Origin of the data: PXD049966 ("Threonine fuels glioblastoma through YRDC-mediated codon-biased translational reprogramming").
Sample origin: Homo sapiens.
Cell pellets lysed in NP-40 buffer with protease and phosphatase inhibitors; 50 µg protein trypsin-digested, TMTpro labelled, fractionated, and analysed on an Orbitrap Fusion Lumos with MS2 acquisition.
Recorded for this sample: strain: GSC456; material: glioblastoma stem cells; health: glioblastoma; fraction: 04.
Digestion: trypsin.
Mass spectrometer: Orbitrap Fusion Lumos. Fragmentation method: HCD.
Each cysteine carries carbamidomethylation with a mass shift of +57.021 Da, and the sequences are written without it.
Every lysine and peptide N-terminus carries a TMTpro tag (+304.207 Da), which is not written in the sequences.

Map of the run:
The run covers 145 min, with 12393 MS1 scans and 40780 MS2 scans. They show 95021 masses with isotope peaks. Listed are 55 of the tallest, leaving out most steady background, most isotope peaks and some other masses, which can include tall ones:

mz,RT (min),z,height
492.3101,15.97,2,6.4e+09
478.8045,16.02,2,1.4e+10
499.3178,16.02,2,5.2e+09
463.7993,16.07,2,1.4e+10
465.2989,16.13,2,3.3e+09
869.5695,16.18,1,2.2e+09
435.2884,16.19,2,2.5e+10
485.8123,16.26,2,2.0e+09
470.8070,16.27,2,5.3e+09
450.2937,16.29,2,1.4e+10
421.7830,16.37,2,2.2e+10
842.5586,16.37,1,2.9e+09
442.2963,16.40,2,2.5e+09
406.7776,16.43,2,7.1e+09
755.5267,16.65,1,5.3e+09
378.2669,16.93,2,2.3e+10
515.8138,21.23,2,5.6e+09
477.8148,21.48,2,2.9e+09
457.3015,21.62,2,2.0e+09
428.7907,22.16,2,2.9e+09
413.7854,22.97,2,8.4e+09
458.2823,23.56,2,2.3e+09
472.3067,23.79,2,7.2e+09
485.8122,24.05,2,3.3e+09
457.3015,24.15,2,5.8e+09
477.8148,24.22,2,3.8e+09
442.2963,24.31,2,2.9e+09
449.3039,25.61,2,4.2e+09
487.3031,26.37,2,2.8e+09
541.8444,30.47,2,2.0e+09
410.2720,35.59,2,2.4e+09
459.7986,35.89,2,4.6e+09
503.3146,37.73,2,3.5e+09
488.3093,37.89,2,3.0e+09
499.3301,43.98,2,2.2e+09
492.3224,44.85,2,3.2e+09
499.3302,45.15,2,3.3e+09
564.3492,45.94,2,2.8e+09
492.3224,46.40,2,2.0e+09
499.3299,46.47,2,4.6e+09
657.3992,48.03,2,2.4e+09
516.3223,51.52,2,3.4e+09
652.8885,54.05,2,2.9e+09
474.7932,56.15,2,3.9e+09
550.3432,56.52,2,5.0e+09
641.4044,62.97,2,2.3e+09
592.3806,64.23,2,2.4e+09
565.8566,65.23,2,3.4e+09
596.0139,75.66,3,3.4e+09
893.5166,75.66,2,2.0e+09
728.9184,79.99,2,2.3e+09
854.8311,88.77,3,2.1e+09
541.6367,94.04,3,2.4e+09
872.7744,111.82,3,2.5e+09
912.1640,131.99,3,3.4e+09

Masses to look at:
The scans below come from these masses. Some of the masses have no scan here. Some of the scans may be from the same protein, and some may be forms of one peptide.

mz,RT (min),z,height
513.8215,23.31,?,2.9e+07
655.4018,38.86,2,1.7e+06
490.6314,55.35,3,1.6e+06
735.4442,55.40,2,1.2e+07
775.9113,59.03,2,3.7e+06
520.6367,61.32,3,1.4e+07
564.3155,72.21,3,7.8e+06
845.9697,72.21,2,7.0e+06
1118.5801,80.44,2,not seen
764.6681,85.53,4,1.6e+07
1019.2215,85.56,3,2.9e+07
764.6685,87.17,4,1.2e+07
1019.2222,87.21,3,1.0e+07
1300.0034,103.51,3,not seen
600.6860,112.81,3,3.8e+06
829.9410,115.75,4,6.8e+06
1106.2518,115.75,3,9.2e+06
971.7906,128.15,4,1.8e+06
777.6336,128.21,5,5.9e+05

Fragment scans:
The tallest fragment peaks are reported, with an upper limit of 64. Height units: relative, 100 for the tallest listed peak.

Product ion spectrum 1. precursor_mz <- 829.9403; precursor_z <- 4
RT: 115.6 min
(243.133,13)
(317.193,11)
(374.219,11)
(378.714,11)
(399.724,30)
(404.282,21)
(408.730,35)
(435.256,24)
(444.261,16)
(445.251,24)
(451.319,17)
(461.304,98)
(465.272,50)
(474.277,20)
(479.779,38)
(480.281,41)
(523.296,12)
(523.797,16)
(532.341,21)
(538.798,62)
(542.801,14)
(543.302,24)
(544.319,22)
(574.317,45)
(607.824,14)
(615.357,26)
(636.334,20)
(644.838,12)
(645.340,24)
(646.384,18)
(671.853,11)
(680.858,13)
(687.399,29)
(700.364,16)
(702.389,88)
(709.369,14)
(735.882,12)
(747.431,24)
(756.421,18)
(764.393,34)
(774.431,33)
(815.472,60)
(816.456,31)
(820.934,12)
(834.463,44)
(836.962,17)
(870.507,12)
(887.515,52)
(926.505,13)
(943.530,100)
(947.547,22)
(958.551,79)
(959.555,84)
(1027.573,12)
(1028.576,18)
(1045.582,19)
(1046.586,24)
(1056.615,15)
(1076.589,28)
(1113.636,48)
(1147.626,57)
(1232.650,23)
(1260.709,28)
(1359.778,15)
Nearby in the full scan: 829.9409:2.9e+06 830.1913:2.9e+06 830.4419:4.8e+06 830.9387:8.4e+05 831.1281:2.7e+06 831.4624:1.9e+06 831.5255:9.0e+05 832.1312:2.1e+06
Peak identities: y3 +AAR 317.193, y4 +Q 445.251, y5 +V 544.319, y6 +A 615.357, y7 +S 702.389, y8 +L 815.472, y9 +Q 943.530, y10 +I 1056.615, y11 +G 1113.636, y14^2 +DNQ 735.882, b1 +V 404.282, b2 +Q 532.341, b3 +N 646.384, b4 +T 747.431, b5 +S 834.463, b6 +L 947.547, b7 +E 1076.589, b8 +A 1147.626, b9 +I 1260.709, b10 +V 1359.778, y8-NH3^2 399.724, y9-NH3 926.505, b5-H2O 816.456, LE internal 243.133
Best hit: VQNTSLEAIVQNASSDNQGIQLSAVQAAR
Match probability: 99%
Protein: Importin subunit alpha-3 (KPNA4, O00629)

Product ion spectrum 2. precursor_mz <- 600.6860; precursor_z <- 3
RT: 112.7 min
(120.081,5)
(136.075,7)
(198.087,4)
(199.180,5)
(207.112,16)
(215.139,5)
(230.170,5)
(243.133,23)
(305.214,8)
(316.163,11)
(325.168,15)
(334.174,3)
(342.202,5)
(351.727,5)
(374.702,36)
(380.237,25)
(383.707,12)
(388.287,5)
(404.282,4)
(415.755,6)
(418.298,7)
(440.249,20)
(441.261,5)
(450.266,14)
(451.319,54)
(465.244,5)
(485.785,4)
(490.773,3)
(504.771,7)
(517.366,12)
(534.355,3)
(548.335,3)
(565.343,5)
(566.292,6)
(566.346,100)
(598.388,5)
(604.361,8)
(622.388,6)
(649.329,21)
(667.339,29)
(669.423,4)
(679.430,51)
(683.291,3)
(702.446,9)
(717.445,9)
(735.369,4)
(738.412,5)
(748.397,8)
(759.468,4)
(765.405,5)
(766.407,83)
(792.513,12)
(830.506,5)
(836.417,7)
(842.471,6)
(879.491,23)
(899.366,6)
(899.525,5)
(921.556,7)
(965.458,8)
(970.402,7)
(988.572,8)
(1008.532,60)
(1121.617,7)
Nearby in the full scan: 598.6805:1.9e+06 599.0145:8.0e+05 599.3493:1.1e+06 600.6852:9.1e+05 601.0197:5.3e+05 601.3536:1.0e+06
Peak identities: y1 +K 451.319, y2 +D 566.346, y3 +L 679.430, y4 +L 792.513, y5 +E 921.556, b1 +C 465.244, b2 +T 566.292, b3 +T 667.339, b4 +V 766.407, b5 +L 879.491, b6 +E 1008.532, b7 +L 1121.617, y2-H2O 548.335, b3-H2O 649.329, b4-H2O 748.397, a4 738.412, LE-CO internal 215.139, LE internal 243.133, VLE internal 342.202, intact tag 305.214
Best hit: CTTVLELLDK
Match probability: 99%
Protein: 14-3-3 protein theta (YWHAQ, P27348)

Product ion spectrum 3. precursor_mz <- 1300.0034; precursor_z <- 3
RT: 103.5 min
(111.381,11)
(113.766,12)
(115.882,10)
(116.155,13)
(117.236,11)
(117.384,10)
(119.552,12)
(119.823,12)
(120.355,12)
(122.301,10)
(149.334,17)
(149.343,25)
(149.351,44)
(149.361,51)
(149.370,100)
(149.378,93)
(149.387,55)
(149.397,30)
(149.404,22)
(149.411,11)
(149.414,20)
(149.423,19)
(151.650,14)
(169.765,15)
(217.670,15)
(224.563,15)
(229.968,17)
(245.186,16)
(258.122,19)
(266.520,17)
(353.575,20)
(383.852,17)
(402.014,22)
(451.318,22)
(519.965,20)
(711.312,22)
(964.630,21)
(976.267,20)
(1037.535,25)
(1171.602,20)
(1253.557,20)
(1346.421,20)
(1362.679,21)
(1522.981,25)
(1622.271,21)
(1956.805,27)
Peak identities: no ion series assigned
Best hit: no peptide assigned

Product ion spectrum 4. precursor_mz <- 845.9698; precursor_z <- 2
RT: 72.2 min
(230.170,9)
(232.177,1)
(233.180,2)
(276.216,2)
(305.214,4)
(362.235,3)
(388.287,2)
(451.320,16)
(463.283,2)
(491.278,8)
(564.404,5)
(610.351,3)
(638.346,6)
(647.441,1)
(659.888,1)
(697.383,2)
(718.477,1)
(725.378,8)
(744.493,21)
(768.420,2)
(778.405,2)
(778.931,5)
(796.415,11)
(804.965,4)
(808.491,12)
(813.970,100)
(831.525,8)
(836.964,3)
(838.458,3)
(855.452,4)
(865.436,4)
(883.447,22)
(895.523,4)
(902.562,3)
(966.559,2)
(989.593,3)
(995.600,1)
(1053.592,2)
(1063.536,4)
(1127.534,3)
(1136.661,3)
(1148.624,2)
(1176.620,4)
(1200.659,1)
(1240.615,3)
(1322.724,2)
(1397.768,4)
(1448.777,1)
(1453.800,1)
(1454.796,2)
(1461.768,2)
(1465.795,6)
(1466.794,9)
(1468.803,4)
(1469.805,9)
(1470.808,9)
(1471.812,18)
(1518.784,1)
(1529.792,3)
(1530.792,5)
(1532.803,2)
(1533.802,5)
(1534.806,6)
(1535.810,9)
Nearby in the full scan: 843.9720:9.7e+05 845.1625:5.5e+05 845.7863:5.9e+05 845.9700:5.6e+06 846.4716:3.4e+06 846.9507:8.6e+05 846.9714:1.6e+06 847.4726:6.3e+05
Peak identities: y1 +K 451.320, y2 +L 564.404, y4 +PM[Oxidation] 808.491, y5 +S 895.523, y6 +A 966.559, y7 +S 1053.592, y8 +F 1200.659, b1 +G 362.235, b2 +E 491.278, b3 +F 638.346, b4 +S 725.378, b5 +A 796.415, b6 +S 883.447, b8 +PM[Oxidation] 1127.534, b9 +L 1240.615, y3-CH4SO 647.441, y4-CH4SO 744.493, y5-CH4SO 831.525, y6-CH4SO 902.562, y7-CH4SO 989.593, y8-CH4SO 1136.661, b5-H2O 778.405, b6-H2O 865.436, b8-CH4SO 1063.536, b9-CH4SO 1176.620, a2 463.283, a3 610.351, a4 697.383, a5 768.420, a6 855.452, parent-CH4SO^2 813.970, parent-H2O^2 836.964, intact tag 305.214
Best hit: GEFSASPM[Oxidation]LK
Match probability: 99%
Protein: Serine/arginine repetitive matrix protein 2 (SRRM2, Q9UQ35)

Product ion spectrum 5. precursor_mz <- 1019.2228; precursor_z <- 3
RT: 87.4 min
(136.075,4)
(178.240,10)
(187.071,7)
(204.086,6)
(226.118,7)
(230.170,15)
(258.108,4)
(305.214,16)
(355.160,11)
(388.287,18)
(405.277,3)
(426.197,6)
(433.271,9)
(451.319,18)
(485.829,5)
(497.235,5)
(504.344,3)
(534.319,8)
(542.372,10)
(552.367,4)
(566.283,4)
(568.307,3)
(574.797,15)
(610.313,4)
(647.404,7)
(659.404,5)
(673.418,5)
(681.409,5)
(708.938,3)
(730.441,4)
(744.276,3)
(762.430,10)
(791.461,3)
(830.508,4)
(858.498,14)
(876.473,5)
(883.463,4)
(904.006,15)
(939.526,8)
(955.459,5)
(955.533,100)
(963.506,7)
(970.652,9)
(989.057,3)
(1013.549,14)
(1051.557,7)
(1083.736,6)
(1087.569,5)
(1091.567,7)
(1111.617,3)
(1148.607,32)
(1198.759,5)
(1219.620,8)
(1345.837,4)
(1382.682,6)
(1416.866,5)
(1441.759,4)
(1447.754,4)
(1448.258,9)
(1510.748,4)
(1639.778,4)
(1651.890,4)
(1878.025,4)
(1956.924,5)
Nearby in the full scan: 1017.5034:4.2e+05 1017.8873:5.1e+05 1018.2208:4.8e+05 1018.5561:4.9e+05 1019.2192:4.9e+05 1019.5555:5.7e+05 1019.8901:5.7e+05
Peak identities: y1 +K 451.319, y3 +SK 970.652, y3^2 485.829, y4 +I 1083.736, y4^2 542.372, y5 +D 1198.759, y6 +F 1345.837, y6^2 673.418, y7 +A 1416.866, y7^2 708.938, b1 +Q 433.271, b2 +T 534.319, b3 +I 647.404, b4 +D 762.430, b5 +N 876.473, b6 +S 963.506, b7 +Q 1091.567, b9 +GA 1219.620, b10 +Y 1382.682, b11 +Q 1510.748, b12 +E 1639.778, a1 405.277, parent-NH3^3 1013.549, Imm-Y 136.075, intact tag 305.214
Best hit: QTIDNSQGAYQEAFDISKK
Match probability: 99%
Protein: 14-3-3 protein theta (YWHAQ, P27348)

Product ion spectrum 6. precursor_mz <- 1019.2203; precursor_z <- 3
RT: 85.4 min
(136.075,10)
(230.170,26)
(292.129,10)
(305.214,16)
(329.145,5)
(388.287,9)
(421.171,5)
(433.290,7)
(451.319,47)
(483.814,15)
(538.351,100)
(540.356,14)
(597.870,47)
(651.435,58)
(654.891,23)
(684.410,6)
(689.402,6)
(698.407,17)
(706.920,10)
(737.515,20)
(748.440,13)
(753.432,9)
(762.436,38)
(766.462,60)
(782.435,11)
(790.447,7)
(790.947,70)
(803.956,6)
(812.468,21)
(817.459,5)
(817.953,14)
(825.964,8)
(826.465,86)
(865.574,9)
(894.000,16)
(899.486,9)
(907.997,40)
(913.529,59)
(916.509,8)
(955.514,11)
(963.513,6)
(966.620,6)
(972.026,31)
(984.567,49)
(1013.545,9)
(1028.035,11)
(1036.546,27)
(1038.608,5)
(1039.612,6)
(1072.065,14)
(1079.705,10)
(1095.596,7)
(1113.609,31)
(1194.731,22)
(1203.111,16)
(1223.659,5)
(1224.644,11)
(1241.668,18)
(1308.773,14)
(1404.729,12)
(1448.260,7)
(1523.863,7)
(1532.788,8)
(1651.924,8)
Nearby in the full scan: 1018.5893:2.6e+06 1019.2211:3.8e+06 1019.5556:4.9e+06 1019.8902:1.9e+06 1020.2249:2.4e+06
Peak identities: y1 +K 451.319, y2 +S 538.351, y3 +I 651.435, y4 +D 766.462, y5 +F 913.529, y6 +A 984.567, y7 +E 1113.609, y8 +Q 1241.668, y9 +Y 1404.729, y11 +GA 1532.788, b1 +K 737.515, b2 +Q 865.574, b2^2 433.290, b3 +T 966.620, b3^2 483.814, b4 +I 1079.705, b4^2 540.356, b5 +D 1194.731, b5^2 597.870, b6 +N 1308.773, b6^2 654.891, b7^2 +S 698.407, b8 +Q 1523.863, b8^2 762.436, b9^2 +G 790.947, b10 +A 1651.924, b10^2 826.465, b11^2 +Y 907.997, b12^2 +Q 972.026, b13^2 +E 1036.546, b14^2 +A 1072.065, b16^2 +FD 1203.111, y7-H2O 1095.596, y8-H2O 1223.659, y8-NH3 1224.644, b7-H2O^2 689.402, b8-H2O^2 753.432, b9-NH3^2 782.435, b10-H2O^2 817.459, b10-NH3^2 817.953, b11-NH3^2 899.486, b12-NH3^2 963.513, b13-NH3^2 1028.035, parent-NH3^3 1013.545, YQ internal 292.129, QEA internal 329.145, YQE internal 421.171, Imm-Y 136.075, intact tag 305.214
Best hit: KQTIDNSQGAYQEAFDISK
Match probability: 99%
Protein: 14-3-3 protein theta (YWHAQ, P27348)

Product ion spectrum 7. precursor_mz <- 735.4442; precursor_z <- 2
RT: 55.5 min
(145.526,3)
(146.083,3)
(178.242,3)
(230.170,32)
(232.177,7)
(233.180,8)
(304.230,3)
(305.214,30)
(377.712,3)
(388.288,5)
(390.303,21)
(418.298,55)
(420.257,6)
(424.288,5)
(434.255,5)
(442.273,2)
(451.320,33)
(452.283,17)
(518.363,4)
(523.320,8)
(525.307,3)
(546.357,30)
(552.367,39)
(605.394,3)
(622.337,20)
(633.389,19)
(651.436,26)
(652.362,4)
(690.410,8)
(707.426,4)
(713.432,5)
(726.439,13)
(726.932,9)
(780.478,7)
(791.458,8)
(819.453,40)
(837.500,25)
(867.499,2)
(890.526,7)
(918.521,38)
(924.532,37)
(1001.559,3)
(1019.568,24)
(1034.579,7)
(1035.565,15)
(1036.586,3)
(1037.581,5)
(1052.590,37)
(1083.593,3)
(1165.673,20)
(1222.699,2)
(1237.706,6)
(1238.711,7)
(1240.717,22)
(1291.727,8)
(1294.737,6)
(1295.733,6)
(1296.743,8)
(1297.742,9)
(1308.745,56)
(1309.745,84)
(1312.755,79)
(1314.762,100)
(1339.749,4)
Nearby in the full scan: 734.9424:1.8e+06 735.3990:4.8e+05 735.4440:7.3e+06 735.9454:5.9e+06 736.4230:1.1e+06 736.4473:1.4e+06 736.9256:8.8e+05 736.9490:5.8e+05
Peak identities: y1 +K 451.320, y2 +T 552.367, y3 +V 651.436, y4 +E 780.478, y5 +G 837.500, y6 +S 924.532, y7 +Q 1052.590, b1 +L 418.298, b2 +Q 546.357, b3 +S 633.389, b4 +G 690.410, b5 +E 819.453, b6 +V 918.521, b7 +T 1019.568, y7-H2O 1034.579, y7-NH3 1035.565, b7-H2O 1001.559, a1 390.303, a2 518.363, a3 605.394, a5 791.458, a6 890.526, parent-H2O^2 726.439, parent-NH3^2 726.932, intact tag 305.214
Best hit: LQSGEVTK
Match probability: 99%
Protein: Putative monooxygenase p33MONOX (KIAA1191, Q96A73)

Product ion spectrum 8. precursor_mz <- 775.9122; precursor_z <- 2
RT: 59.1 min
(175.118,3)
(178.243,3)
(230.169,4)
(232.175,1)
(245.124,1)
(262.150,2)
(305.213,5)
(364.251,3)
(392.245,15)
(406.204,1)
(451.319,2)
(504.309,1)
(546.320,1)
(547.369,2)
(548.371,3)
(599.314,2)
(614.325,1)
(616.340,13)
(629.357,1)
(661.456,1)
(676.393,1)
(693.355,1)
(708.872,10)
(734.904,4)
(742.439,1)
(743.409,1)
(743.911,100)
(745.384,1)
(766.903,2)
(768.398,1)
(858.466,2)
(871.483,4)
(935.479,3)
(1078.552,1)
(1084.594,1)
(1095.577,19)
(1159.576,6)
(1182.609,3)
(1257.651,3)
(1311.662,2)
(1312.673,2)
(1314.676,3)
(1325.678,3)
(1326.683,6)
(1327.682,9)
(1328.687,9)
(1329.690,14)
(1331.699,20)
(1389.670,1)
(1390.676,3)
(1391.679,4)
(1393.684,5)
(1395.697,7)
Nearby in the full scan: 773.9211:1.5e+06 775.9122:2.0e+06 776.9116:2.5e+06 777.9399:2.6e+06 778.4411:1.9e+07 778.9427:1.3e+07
Peak identities: y1 +R 175.118, y2 +S 262.150, y4 +GS 406.204, y6 +PL 616.340, y7 +E 745.384, y8 +L 858.466, y11 +PGM[Oxidation] 1159.576, b1 +S 392.245, b3 +PG 546.320, b4 +M[Oxidation] 693.355, b6 +LE 935.479, y2-NH3 245.124, y6-NH3 599.314, y11-CH4SO 1095.577, b4-CH4SO 629.357, b5-CH4SO 742.439, b6-CH4SO 871.483, a1 364.251, parent-CH4SO^2 743.911, parent-H2O^2 766.903, intact tag 305.213
Best hit: SPGM[Oxidation]LEPLGSSR
Match probability: 99%
Protein: Serine/arginine repetitive matrix protein 2 (SRRM2, Q9UQ35)

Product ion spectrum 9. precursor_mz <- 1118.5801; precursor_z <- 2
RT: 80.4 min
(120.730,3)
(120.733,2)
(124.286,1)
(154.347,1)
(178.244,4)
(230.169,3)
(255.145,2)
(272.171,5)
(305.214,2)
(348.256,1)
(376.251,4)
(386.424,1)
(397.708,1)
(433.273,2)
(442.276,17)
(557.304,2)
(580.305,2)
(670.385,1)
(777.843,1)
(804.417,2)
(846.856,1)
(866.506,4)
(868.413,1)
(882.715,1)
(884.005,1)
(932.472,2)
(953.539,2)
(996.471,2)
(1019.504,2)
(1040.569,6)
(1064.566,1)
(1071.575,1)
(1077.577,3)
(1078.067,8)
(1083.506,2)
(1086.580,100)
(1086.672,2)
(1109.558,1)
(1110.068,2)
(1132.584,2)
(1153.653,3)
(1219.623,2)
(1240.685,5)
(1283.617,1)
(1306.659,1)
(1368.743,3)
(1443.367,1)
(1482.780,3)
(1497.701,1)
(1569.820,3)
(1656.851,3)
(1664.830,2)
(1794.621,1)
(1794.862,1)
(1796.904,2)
Peak identities: y2 +PR 272.171, y4 +AV 442.276, y5 +D 557.304, y6 +L 670.385, y8 +PV 866.506, y9 +S 953.539, y10 +S 1040.569, y11 +I 1153.653, y12 +S 1240.685, y13 +Q 1368.743, y14 +N 1482.780, y15 +S 1569.820, y16 +S 1656.851, b1 +A 376.251, b2 +G 433.273, b3 +M[Oxidation] 580.305, b6 +SSN 868.413, b7 +Q 996.471, b8 +S 1083.506, b10 +IS 1283.617, y2-NH3 255.145, y18-CH4SO 1796.904, b6-CH4SO 804.417, b7-CH4SO 932.472, b8-CH4SO 1019.504, b9-CH4SO 1132.584, b10-CH4SO 1219.623, b11-CH4SO 1306.659, a1 348.256, parent-CH4SO^2 1086.580, parent-NH3^2 1110.068, intact tag 305.214
Best hit: AGM[Oxidation]SSNQSISSPVLDAVPR
Match probability: 99%
Protein: Serine/arginine repetitive matrix protein 2 (SRRM2, Q9UQ35)

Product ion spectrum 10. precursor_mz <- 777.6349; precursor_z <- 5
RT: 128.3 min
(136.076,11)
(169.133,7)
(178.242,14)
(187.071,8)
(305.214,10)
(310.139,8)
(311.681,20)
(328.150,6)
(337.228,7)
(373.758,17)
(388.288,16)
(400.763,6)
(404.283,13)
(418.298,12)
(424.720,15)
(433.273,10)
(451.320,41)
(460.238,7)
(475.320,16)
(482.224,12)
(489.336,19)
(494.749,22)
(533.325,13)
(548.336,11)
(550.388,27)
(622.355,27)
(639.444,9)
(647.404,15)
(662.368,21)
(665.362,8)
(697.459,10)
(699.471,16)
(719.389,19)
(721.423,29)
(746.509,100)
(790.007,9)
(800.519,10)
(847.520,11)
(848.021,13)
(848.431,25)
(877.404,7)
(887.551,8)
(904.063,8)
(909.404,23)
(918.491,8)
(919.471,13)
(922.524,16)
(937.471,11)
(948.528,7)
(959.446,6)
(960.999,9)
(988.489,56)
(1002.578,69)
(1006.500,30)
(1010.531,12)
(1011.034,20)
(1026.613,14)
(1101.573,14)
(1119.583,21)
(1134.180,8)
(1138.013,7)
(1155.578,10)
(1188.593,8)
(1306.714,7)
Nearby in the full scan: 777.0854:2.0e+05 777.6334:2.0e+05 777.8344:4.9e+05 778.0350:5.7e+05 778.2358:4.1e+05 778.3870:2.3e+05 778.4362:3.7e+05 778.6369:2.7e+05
Peak identities: y1 +K 451.320, y2 +V 550.388, y4 +PV 746.509, y4^2 373.758, y6^2 +KV 639.444, y9^2 +SVD 790.007, y10^2 +D 847.520, y11^2 +I 904.063, y14^2 +SSA 1026.613, y21^3 922.524, b1 +V 404.283, b2 +E 533.325, b3 +E 662.368, b4 +G 719.389, b5 +E 848.431, b6 +A 919.471, b7 +S 1006.500, b8 +L 1119.583, b7-H2O 988.489, b8-H2O 1101.573, EG internal 187.071, DK internal 548.336, VDK internal 647.404, intact tag 305.214, y10^2 13C 848.021
Best hit: VEEGEASLPSPAM[Oxidation]TLSSAIDSVDKVPVVK
Match probability: 99%
Protein: Putative monooxygenase p33MONOX (KIAA1191, Q96A73)

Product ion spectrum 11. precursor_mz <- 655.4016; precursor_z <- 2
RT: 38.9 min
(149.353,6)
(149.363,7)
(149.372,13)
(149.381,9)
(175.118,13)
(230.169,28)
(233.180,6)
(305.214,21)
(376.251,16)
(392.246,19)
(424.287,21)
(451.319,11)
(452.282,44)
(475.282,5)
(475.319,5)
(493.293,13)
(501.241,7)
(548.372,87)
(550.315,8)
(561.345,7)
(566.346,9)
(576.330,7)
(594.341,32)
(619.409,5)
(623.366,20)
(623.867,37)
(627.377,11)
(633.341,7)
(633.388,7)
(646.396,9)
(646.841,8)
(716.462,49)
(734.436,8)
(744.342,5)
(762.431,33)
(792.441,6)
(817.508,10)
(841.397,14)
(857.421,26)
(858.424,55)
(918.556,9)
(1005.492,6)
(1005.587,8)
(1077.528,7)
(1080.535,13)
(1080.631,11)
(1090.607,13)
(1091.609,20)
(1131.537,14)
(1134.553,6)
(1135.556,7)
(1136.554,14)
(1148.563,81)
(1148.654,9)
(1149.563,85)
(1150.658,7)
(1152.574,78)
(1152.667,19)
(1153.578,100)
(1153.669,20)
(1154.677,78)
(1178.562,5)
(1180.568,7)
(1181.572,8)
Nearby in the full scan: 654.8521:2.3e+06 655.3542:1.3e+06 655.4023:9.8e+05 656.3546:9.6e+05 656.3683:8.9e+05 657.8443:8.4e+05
Peak identities: y1 +K 451.319, y2 +P 548.372, y3 +A 619.409, y4 +P 716.462, y5 +T 817.508, y6 +T 918.556, b1 +S 392.246, b2 +T 493.293, b3 +T 594.341, b5 +PA 762.431, b2-H2O 475.282, b3-H2O 576.330, a3 566.346, a5 734.436, parent-H2O^2 646.396, intact tag 305.214
Best hit: STTPAPK
Match probability: 99%
Protein: Serine/arginine repetitive matrix protein 2 (SRRM2, Q9UQ35)

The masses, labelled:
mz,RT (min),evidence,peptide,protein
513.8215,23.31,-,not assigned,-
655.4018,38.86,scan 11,STTPAPK,SRRM2
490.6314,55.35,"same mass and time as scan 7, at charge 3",LQSGEVTK,KIAA1191
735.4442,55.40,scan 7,LQSGEVTK,KIAA1191
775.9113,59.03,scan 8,SPGM[Oxidation]LEPLGSSR,SRRM2
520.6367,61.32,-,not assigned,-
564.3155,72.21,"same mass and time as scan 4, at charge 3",GEFSASPM[Oxidation]LK,SRRM2
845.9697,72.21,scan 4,GEFSASPM[Oxidation]LK,SRRM2
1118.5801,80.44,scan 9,AGM[Oxidation]SSNQSISSPVLDAVPR,SRRM2
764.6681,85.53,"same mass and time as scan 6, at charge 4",KQTIDNSQGAYQEAFDISK,YWHAQ
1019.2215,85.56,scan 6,KQTIDNSQGAYQEAFDISK,YWHAQ
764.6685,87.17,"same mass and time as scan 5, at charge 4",QTIDNSQGAYQEAFDISKK,YWHAQ
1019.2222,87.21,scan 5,QTIDNSQGAYQEAFDISKK,YWHAQ
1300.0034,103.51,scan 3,not assigned,-
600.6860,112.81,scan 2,CTTVLELLDK,YWHAQ
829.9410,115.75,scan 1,VQNTSLEAIVQNASSDNQGIQLSAVQAAR,KPNA4
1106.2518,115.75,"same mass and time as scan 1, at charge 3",VQNTSLEAIVQNASSDNQGIQLSAVQAAR,KPNA4
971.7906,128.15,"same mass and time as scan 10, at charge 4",VEEGEASLPSPAM[Oxidation]TLSSAIDSVDKVPVVK,KIAA1191
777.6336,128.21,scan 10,VEEGEASLPSPAM[Oxidation]TLSSAIDSVDKVPVVK,KIAA1191

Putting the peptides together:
- Scans 2, 5 and 6: 3 peptides of 14-3-3 protein theta (YWHAQ, P27348). These scans cover residues 94-103 and 139-158 of its 245 residues.
- Scans 4, 8, 9 and 11: 4 peptides of Serine/arginine repetitive matrix protein 2 (SRRM2, Q9UQ35). These scans cover residues 250-256, 1119-1128, 1394-1412 and 2132-2143 of its 2752 residues.
- Scans 7 and 10: 2 peptides of Putative monooxygenase p33MONOX (KIAA1191, Q96A73). These scans cover residues 70-98 and 157-164 of its 305 residues.